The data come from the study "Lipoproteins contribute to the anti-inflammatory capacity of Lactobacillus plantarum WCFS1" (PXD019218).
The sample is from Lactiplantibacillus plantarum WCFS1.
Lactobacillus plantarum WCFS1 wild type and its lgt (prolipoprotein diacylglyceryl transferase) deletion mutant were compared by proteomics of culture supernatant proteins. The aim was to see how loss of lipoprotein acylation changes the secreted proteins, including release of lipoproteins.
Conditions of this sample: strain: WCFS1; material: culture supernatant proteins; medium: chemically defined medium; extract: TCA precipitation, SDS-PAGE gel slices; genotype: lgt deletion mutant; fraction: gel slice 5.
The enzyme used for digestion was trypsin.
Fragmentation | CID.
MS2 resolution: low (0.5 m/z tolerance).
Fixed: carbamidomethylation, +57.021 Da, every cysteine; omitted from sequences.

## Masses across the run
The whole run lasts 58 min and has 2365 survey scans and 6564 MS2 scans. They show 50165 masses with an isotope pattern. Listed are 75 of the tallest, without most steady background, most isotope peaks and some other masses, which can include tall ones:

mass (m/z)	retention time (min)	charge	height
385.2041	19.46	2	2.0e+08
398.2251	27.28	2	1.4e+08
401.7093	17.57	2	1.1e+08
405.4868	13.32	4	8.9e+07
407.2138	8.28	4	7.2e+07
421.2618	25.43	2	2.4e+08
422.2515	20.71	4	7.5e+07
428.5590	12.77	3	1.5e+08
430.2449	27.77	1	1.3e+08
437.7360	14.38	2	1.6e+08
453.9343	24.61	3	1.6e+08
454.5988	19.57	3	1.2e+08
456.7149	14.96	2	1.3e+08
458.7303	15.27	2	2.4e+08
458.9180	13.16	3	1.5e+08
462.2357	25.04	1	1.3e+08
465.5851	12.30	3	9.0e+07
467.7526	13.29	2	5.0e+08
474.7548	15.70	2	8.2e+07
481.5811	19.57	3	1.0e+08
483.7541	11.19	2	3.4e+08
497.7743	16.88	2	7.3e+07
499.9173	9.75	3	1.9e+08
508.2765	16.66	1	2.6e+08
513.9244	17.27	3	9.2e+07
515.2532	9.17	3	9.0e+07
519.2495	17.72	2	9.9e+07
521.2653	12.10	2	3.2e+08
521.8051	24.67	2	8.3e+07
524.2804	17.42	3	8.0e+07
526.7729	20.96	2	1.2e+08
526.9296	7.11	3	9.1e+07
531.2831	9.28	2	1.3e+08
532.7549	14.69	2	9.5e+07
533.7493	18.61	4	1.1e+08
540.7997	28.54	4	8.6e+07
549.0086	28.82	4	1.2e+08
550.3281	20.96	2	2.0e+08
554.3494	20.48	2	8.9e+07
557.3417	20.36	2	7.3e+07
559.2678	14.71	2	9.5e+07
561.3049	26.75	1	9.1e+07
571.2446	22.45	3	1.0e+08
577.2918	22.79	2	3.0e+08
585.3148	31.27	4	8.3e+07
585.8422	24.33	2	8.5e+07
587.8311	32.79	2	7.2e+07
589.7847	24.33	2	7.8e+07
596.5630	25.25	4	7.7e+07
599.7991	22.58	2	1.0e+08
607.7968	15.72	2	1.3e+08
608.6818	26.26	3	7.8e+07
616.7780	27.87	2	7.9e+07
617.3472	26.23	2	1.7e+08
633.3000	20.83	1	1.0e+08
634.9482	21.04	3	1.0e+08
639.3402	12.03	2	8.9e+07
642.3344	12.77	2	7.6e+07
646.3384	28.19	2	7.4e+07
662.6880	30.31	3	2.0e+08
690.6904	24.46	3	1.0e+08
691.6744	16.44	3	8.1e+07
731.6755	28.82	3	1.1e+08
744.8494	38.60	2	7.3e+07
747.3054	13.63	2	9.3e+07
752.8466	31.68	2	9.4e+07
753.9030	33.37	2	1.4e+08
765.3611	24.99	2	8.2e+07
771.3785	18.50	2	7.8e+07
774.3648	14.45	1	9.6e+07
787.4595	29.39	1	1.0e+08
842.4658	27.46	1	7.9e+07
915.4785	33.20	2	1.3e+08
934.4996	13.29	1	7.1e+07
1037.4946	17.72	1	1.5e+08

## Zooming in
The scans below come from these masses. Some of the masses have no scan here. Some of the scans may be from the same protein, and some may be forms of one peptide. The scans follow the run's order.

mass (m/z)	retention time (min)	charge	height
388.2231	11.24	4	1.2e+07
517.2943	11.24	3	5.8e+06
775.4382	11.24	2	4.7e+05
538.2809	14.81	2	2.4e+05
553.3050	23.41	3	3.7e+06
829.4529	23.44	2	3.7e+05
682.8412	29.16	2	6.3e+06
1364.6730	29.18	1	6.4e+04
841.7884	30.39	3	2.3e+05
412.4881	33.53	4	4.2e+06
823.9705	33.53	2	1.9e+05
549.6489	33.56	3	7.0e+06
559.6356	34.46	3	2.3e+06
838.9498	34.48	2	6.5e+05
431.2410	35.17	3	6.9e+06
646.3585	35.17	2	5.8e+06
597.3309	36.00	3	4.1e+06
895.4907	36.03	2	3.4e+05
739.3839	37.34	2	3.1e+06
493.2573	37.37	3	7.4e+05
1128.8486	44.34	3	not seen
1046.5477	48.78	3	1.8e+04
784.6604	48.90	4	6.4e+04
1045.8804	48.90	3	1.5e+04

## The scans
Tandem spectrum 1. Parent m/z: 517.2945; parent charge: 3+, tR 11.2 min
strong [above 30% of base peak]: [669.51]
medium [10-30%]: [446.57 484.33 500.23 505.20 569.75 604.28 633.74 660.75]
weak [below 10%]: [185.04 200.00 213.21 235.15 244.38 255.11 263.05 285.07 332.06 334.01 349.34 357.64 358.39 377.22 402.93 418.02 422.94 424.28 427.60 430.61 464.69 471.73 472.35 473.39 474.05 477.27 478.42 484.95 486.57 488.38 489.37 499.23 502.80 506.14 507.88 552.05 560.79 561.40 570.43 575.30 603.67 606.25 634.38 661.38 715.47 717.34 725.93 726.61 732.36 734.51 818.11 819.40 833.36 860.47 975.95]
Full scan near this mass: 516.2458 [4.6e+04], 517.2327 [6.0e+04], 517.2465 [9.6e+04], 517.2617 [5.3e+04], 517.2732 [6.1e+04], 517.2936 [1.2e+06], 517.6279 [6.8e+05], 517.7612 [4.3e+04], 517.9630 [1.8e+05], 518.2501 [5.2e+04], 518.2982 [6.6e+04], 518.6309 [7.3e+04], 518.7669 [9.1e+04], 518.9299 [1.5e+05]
Marked peaks: y3 = 377.22, y4 = 505.20, y5 = 604.28, y6 = 732.36, y7 = 860.47, y8^2 = 488.38, y9^2 = 569.75, y10^2 = 633.74, y11^2 = 669.51, y11^3 = 446.57, y12^2 = 725.93, y12^3 = 484.33, b2 = 213.21, b5 = 575.30, a2 = 185.04, y11-NH3^2 or y11-H2O^2 = 660.75
Shortlist: {"VLAKYDKQVQTTR": "99%"}

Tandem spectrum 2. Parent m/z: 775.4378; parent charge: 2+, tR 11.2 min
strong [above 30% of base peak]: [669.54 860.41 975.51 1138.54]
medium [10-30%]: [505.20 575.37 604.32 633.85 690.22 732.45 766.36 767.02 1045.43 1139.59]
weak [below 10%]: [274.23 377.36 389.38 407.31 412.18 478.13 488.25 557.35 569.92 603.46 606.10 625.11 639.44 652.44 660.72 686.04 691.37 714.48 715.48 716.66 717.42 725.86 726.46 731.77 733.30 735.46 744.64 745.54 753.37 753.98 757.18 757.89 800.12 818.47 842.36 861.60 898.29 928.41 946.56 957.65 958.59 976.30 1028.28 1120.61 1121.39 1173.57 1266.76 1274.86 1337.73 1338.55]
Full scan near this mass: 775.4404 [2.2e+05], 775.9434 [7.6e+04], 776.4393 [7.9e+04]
Same neutral mass as scan 1, in a different charge state and at about the same time. Shared peaks include scan 1's y4, y5, y6, y7, y9^2, y10^2, y11^2 and y12^2.
Marked peaks: y3 = 377.36, y4 = 505.20, y5 = 604.32, y6 = 732.45, y7 = 860.41, y8 = 975.51, y9 = 1138.54, y9^2 = 569.92, y10 = 1266.76, y10^2 = 633.85, y11 = 1337.73, y11^2 = 669.54, y12^2 = 725.86, b4 = 412.18, b5 = 575.37, b6 = 690.22, b7 = 818.47, b8 = 946.56, b9 = 1045.43, b10 = 1173.57, b11 = 1274.86, y6-H2O = 714.48, y6-NH3 = 715.48, y7-H2O = 842.36, y8-NH3 = 958.59, y9-H2O = 1120.61, b5-H2O = 557.35, b8-H2O = 928.41, p-H2O^2 = 766.36, b6+i = 691.37, y6+i = 733.30, y7+i = 861.60, y9+i = 1139.59, y11+i = 1338.55
Shortlist: {"VLAKYDKQVQTTR": "99%"}

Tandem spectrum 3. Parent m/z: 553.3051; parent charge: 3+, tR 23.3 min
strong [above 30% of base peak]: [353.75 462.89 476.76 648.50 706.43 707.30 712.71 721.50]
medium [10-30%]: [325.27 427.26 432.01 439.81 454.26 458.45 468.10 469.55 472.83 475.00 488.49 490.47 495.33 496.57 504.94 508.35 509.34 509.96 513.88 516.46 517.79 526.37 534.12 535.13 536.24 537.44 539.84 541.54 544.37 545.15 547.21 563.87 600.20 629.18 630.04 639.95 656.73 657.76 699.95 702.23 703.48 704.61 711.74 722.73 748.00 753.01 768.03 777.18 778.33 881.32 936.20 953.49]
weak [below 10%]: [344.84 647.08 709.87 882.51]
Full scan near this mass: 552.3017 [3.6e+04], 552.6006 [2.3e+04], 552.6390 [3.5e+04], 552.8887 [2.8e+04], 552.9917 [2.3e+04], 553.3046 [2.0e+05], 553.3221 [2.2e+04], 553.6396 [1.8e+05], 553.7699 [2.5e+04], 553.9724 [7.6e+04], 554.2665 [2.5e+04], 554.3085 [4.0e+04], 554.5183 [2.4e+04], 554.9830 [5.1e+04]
Marked peaks: y4 = 508.35, y6 = 706.43, y6^2 = 353.75, y7 = 777.18, y9^2 = 509.96, y11^2 = 648.50, y12^2 = 712.71, b7 = 881.32, b8^2 = 476.76, y6+i = 707.30, b7+i = 882.51
Shortlist: {"YAQYNKIAPTYVVK": "99%"}

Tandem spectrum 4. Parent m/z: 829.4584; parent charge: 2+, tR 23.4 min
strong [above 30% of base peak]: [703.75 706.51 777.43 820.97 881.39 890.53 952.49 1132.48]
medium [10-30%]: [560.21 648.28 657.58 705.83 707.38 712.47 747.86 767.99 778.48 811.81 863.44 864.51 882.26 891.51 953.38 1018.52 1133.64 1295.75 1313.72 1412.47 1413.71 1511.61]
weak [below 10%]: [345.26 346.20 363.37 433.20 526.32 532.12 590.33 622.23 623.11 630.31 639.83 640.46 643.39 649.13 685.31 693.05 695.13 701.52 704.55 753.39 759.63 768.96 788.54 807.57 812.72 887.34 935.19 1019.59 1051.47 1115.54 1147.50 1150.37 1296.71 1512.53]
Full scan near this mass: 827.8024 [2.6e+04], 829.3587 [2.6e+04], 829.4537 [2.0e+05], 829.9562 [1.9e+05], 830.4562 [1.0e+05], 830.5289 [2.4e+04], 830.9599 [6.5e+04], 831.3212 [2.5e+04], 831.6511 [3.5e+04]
Same neutral mass as scan 3, at another charge and at about the same time. Shared peaks include scan 3's b7, y6, y7 and y12^2.
Marked peaks: y6 = 706.51, y7 = 777.43, y8 = 890.53, y9 = 1018.52, y10 = 1132.48, y11 = 1295.75, y12^2 = 712.47, b3 = 363.37, b4 = 526.32, b5 = 640.46, b7 = 881.39, b8 = 952.49, b10 = 1150.37, b11 = 1313.72, b11^2 = 657.58, b12 = 1412.47, b13 = 1511.61, y10-NH3 = 1115.54, b3-NH3 = 346.20, b5-H2O = 622.23, b5-NH3 = 623.11, b7-H2O = 863.44, y11^2 or b11-H2O^2 = 648.28, y6+i = 707.38, y7+i = 778.48, b7-H2O+i = 864.51, b7+i = 882.26, y8+i = 891.51, b8+i = 953.38, y9+i = 1019.59, y10+i = 1133.64, y11+i = 1296.71, b13+i = 1512.53
Shortlist: {"YAQYNKIAPTYVVK": "99%"}

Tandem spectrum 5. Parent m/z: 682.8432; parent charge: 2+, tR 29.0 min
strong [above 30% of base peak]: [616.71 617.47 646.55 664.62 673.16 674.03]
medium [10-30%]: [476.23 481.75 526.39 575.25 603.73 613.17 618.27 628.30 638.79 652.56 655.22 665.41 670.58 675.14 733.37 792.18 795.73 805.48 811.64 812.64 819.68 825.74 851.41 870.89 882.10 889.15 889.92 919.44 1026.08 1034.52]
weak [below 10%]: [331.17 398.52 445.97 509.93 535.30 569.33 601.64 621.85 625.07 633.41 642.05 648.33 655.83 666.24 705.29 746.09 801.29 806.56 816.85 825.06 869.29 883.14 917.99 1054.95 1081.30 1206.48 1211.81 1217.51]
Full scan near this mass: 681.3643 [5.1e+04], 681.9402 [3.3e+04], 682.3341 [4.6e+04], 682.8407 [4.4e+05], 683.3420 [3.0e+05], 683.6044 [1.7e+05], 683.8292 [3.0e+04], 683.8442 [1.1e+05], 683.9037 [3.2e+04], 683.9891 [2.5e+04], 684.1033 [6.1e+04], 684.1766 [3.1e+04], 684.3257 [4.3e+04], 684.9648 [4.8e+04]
Marked peaks: y4 = 476.23, y5 = 575.25, y6 = 646.55, y7 = 733.37, y8 = 919.44, y9 = 1034.52, y11 = 1206.48, y11^2 = 603.73, b4 = 331.17, y6-H2O = 628.30
Shortlist: {"SATADWSAVSLEK": "99%"}

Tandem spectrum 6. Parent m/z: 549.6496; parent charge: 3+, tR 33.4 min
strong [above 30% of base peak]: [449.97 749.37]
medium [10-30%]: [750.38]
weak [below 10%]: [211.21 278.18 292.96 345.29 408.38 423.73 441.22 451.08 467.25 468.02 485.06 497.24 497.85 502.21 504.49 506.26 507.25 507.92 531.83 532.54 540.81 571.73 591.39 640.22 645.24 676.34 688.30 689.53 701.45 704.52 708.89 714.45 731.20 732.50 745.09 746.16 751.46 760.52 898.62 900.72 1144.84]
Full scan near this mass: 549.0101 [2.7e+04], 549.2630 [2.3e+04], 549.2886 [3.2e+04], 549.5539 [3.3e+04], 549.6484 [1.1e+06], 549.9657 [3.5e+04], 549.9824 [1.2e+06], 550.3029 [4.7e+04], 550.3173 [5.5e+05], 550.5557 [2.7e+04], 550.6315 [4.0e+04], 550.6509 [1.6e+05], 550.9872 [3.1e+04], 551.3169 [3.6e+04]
Marked peaks: y4 = 502.21, y5 = 688.30, y7^2 = 449.97, y8^2 = 507.25, y12^2 = 745.09, y12^3 = 497.24, b5 = 506.26, b7 = 749.37, b7+i = 750.38
Shortlist: {"SASLFKDPLWKNIK": "99%"}

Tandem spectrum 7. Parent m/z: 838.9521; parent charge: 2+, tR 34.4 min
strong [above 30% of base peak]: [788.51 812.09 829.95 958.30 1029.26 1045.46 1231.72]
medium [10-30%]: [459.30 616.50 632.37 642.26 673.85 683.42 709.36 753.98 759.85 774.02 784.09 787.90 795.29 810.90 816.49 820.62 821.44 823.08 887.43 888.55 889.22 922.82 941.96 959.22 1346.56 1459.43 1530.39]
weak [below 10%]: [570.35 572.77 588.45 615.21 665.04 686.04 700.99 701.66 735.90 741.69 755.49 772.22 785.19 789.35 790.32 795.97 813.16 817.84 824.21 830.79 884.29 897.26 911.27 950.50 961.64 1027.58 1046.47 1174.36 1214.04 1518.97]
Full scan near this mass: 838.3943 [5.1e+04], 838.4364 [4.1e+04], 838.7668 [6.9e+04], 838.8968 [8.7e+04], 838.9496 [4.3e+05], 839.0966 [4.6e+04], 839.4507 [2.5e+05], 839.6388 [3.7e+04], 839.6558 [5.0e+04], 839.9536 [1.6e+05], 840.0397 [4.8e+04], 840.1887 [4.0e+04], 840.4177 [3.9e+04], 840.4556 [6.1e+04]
Compared with scan 5, the neutral mass is about 312.22 Da heavier. Shifted by that mass: scan 5's y4 to 788.51 (y7 here), y5 to 887.43 (y8 here), y6 to 958.30 (y9 here), y7 to 1045.46 (y10 here), y8 to 1231.72 (y11 here).
Marked peaks: y4 = 459.30, y5 = 588.45, y7 = 788.51, y8 = 887.43, y9 = 958.30, y10 = 1045.46, y11 = 1231.72, y11^2 = 616.50, y13^2 = 709.36, y14^2 = 759.85, y15^2 = 795.29, b6 = 632.37, b9 = 889.22, b14 = 1459.43, y10-H2O = 1027.58, b8-H2O = 772.22, y12^2 or b13^2 = 673.85, y12 or b13 = 1346.56, p-H2O^2 = 829.95, y7+i = 789.35, y8+i = 888.55, y9+i = 959.22, y10+i = 1046.47
Shortlist: {"SATADWSAVSLEKLAK": "99%"}

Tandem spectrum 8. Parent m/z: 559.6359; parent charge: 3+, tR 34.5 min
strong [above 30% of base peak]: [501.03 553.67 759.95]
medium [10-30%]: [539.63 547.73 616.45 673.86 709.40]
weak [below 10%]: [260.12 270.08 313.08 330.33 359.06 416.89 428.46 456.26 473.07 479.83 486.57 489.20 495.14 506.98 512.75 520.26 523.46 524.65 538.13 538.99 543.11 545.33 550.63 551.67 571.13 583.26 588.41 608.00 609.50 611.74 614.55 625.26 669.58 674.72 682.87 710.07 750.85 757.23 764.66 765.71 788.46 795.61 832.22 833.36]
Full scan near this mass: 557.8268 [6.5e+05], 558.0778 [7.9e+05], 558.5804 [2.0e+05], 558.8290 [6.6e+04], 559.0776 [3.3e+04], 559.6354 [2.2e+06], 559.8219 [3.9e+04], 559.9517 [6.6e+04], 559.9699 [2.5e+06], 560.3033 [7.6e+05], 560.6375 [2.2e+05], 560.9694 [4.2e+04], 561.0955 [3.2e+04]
Same neutral mass as scan 7, at another charge and at about the same time. Recurring here: that scan's y5, y11^2, y13^2 and y14^2.
Marked peaks: y5 = 588.41, y10^2 = 523.46, y11^2 = 616.45, y13^2 = 709.40, y14^2 = 759.95, b13^2 or y12^2 = 673.86, p-H2O^3 = 553.67
Shortlist: {"SATADWSAVSLEKLAK": "99%"}

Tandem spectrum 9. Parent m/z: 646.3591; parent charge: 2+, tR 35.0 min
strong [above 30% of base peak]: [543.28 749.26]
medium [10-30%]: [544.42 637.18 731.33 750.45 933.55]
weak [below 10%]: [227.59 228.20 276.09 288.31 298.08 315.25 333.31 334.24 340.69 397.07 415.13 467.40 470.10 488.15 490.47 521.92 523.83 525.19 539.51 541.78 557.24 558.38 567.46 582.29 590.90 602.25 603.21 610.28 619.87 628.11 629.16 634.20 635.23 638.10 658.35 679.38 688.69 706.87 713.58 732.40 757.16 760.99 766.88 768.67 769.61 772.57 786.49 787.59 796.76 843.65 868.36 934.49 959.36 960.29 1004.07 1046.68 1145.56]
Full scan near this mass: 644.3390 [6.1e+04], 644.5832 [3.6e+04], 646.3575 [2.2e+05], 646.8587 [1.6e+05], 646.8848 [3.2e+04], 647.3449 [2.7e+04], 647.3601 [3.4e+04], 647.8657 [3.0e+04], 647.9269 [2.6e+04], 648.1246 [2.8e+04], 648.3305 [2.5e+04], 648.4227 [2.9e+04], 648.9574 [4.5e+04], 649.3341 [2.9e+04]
Against scan 6, this peptide measures about 355.22 Da lighter. The peaks in common include that scan's b7. Shifted by that mass, divided by the ion's charge: scan 6's y5 to 333.31 (y2 here), y12^2 to 567.46 (y9^2 here).
Marked peaks: y2 = 333.31, y4 = 543.28, y5 = 658.35, y6 = 786.49, y7 = 933.55, y7^2 = 467.40, y8 = 1046.68, y8^2 = 523.83, y9^2 = 567.46, b6 = 634.20, b7 = 749.26, b9 = 959.36, b10 = 1145.56, y4-H2O = 525.19, b3-H2O = 228.20, b7-H2O = 731.33, p-H2O^2 = 637.18, y4+i = 544.42, b7+i = 750.45, y6+i = 787.59, y7+i = 934.49, b9+i = 960.29
Shortlist: {"SASLFKDPLWK": "99%"}

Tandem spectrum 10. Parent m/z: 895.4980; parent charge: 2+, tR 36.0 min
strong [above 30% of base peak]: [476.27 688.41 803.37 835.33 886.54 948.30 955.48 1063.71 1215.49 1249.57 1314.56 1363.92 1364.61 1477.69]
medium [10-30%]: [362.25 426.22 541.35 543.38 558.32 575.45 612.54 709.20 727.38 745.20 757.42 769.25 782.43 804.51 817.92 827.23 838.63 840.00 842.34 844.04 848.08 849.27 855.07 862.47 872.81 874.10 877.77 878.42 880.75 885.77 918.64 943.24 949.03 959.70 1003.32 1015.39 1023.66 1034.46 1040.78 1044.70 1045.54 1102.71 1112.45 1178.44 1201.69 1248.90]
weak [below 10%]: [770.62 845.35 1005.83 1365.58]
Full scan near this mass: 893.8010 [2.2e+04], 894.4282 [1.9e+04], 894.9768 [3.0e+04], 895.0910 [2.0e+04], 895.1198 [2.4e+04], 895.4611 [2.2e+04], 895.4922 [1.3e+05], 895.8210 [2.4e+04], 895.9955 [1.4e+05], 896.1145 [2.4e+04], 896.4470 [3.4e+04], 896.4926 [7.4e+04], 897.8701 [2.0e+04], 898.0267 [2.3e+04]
Marked peaks: y3 = 362.25, y4 = 476.27, y5 = 575.45, y6 = 688.41, y7 = 835.33, y8 = 948.30, y9 = 1063.71, y10 = 1178.44, y11 = 1249.57, y12 = 1364.61, y13 = 1477.69, y14^2 = 803.37, b4 = 426.22, b5 = 541.35, b6 = 612.54, b7 = 727.38, b8 = 842.34, b9 = 955.48, b10 = 1102.71, b11 = 1215.49, b12 = 1314.56, y5-NH3 = 558.32, y9-H2O = 1045.54, b7-H2O = 709.20, p-H2O^2 = 886.54, y12+i = 1365.58
Shortlist: {"LAKLDADDIFLVNSQK": "99%"}

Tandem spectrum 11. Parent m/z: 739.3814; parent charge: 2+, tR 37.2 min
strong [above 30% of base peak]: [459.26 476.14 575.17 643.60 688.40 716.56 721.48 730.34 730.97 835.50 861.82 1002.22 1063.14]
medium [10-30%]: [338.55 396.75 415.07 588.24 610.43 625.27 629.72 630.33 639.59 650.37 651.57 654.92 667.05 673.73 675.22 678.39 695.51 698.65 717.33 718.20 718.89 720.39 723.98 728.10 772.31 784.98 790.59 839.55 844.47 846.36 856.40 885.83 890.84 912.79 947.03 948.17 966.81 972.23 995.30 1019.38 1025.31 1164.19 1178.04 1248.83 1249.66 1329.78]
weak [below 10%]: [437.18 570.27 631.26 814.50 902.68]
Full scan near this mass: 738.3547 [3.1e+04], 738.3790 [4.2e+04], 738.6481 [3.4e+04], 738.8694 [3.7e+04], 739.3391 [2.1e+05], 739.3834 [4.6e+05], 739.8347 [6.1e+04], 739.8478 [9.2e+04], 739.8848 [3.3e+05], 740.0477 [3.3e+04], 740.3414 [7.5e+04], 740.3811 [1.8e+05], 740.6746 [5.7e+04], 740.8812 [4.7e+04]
Against scan 10, the neutral mass is about 312.23 Da lighter. Recurring here: scan 10's y4, y5, y6, y7 and y11. Shifted by that mass: that scan's b7 to 415.07 (b4 here), b12 to 1002.22 (b9 here).
Marked peaks: y4 = 476.14, y5 = 575.17, y6 = 688.40, y7 = 835.50, y9 = 1063.14, y11 = 1249.66, b4 = 415.07, b9 = 1002.22, b7-H2O = 772.31, b6-H2O or y11^2 = 625.27, p-H2O^2 = 730.34
Shortlist: {"LDADDIFLVNSQK": "99%"}

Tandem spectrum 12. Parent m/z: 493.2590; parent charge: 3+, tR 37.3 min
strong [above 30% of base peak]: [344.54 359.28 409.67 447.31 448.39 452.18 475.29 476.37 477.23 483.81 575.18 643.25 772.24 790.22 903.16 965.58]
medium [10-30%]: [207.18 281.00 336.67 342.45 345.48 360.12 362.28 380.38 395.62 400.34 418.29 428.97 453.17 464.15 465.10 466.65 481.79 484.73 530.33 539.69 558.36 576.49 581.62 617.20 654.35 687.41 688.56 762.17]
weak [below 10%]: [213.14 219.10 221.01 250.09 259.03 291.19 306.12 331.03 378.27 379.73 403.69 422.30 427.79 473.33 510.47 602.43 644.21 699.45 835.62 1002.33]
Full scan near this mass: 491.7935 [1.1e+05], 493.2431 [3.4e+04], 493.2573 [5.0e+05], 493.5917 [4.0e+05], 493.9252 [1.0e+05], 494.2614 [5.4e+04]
Same neutral mass as scan 11, at another charge and at about the same time. Recurring here: scan 11's b9, y4, y5, y6 and y7.
Marked peaks: y3 = 362.28, y4 = 476.37, y5 = 575.18, y6 = 688.56, y6^2 = 344.54, y7 = 835.62, y7^2 = 418.29, b5 = 530.33, b6 = 643.25, b7 = 790.22, b7^2 = 395.62, b8^2 = 452.18, b9 = 1002.33, b11^2 = 602.43, b6+i = 644.21
Shortlist: {"LDADDIFLVNSQK": "99%"}

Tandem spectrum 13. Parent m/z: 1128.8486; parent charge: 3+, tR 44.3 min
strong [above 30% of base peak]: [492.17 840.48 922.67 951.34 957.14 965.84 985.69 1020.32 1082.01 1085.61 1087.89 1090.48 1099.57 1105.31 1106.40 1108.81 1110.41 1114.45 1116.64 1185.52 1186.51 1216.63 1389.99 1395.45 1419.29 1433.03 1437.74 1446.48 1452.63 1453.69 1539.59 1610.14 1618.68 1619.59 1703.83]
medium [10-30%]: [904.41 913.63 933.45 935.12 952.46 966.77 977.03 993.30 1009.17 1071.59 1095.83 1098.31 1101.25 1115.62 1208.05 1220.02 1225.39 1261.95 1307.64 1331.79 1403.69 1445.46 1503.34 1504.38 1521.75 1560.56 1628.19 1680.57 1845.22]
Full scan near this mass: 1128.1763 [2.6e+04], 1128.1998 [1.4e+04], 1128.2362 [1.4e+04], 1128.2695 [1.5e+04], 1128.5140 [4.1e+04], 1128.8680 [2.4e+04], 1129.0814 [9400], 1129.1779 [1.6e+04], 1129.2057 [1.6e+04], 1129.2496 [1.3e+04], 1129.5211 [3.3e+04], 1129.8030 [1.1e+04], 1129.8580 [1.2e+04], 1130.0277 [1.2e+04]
Marked peaks: y4 = 492.17, y8 = 951.34, y9 = 1114.45, y10 = 1185.52, y13 = 1452.63, y14 = 1539.59, y17^2 = 1009.17, y19^2 = 1095.83, y22^2 = 1225.39, b9 = 1105.31, b14 = 1680.57, b15^2 = 922.67, b16^2 = 965.84, b19^2 = 1099.57, b21^2 = 1216.63, b24^2 = 1389.99, b25^2 = 1446.48, b26^2 = 1503.34, b28^2 = 1618.68, b7 or y8-H2O = 933.45, b19-H2O^2 or y28^3 = 1090.48, b27-NH3^2 or b27-H2O^2 = 1560.56, y8+i = 952.46, y9+i = 1115.62, y10+i = 1186.51, y13+i = 1453.69
Shortlist: {"NNHLYQYGDSSSWQYSGPIAYSQMIDMVK with an M+2 precursor": "95%"}

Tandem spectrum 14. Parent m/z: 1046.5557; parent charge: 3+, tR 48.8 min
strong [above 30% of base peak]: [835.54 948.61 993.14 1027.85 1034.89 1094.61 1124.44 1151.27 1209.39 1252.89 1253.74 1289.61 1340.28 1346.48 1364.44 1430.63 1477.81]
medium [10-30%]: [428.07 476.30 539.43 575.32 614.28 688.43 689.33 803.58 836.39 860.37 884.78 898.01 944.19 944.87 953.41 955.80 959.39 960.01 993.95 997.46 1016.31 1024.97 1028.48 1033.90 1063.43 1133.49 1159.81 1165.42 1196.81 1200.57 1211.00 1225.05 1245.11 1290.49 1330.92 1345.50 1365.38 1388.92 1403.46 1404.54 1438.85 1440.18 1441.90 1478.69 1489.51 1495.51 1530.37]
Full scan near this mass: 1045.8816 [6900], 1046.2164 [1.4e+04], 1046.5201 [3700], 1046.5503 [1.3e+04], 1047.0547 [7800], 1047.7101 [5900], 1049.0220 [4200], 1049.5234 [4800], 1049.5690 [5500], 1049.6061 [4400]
Marked peaks: y4 = 476.30, y5 = 575.32, y6 = 688.43, y7 = 835.54, y8 = 948.61, y13 = 1477.81, y14^2 = 803.58, y20^2 = 1124.44, y22^2 = 1209.39, y23^2 = 1252.89, y25^2 = 1403.46, y26^2 = 1438.85, y27^2 = 1489.51, b18^2 = 944.19, b21^2 = 1094.61, b22^2 = 1151.27, b25^2 = 1330.92, b28^2 = 1495.51, b28^3 = 997.46, b6-H2O = 614.28, b12-H2O = 1200.57, y7+i = 836.39, y13+i = 1478.69
Shortlist: {"SATADWSAVSLEKLAKLDADDIFLVNSQK with an M+2 precursor": "99%"}

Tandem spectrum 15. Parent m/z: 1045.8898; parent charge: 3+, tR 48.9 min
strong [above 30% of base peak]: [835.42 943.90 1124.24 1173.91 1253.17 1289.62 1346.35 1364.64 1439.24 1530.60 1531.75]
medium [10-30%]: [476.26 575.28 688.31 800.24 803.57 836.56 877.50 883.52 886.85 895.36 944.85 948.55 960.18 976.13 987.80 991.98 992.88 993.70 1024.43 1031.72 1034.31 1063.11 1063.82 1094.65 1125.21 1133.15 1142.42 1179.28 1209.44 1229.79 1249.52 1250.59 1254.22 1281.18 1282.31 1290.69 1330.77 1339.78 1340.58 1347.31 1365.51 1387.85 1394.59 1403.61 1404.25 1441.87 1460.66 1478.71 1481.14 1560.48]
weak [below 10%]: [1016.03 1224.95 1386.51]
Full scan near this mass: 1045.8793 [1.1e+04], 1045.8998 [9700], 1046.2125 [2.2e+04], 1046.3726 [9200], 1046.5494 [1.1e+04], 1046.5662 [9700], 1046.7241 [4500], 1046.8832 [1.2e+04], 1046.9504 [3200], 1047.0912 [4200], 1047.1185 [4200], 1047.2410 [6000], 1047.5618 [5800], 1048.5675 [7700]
Against scan 10, this peptide measures about 1345.67 Da heavier. Recurring here: scan 10's y4, y5, y6, y7, y8, y11, y12 and y14^2.
Marked peaks: y4 = 476.26, y5 = 575.28, y6 = 688.31, y7 = 835.42, y8 = 948.55, y11 = 1249.52, y12 = 1364.64, y14^2 = 803.57, y16^2 = 895.36, y18^2 = 1024.43, y20^2 = 1124.24, y21^2 = 1173.91, y22^2 = 1209.44, y23^2 = 1253.17, y25^2 = 1403.61, y26^2 = 1439.24, b15 = 1530.60, b18^2 = 943.90, b21^2 = 1094.65, b23^2 = 1224.95, b24^2 = 1281.18, b25^2 = 1330.77, b26^2 = 1387.85, y13-NH3 = 1460.66, b17-H2O^2 = 877.50, y7+i = 836.56, y11+i = 1250.59, y12+i = 1365.51, b15+i = 1531.75
Shortlist: {"SATADWSAVSLEKLAKLDADDIFLVNSQK": "99%"}

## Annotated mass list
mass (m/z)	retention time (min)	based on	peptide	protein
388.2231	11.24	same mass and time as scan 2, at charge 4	VLAKYDKQVQTTR	fhuD
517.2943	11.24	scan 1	VLAKYDKQVQTTR	fhuD
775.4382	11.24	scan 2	VLAKYDKQVQTTR	fhuD
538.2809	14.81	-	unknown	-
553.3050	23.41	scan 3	YAQYNKIAPTYVVK	fhuD
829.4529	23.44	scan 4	YAQYNKIAPTYVVK	fhuD
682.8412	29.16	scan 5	SATADWSAVSLEK	fhuD
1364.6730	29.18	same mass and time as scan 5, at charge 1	SATADWSAVSLEK	fhuD
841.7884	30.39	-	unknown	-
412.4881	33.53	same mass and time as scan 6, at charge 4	SASLFKDPLWKNIK	fhuD
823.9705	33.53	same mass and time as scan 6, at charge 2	SASLFKDPLWKNIK	fhuD
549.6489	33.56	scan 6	SASLFKDPLWKNIK	fhuD
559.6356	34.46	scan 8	SATADWSAVSLEKLAK	fhuD
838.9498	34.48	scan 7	SATADWSAVSLEKLAK	fhuD
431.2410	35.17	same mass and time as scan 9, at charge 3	SASLFKDPLWK	fhuD
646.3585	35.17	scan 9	SASLFKDPLWK	fhuD
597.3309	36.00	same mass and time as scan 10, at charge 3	LAKLDADDIFLVNSQK	fhuD
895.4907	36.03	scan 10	LAKLDADDIFLVNSQK	fhuD
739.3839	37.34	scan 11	LDADDIFLVNSQK	fhuD
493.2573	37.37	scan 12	LDADDIFLVNSQK	fhuD
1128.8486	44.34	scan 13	NNHLYQYGDSSSWQYSGPIAYSQMIDMVK with an M+2 precursor	fhuD
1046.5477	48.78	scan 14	SATADWSAVSLEKLAKLDADDIFLVNSQK with an M+2 precursor	fhuD
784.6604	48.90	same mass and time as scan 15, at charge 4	SATADWSAVSLEKLAKLDADDIFLVNSQK	fhuD
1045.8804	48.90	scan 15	SATADWSAVSLEKLAKLDADDIFLVNSQK	fhuD

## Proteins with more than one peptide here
- Scans 1, 2, 3, 4, 5, 6, 7, 8, 9, 10, 11, 12, 13, 14 and 15: 10 peptides of Iron chelatin ABC transporter, substrate binding protein (fhuD, F9USL7). These scans cover residues 126-139, 166-178, 230-272 and 276-304 of its 309 residues.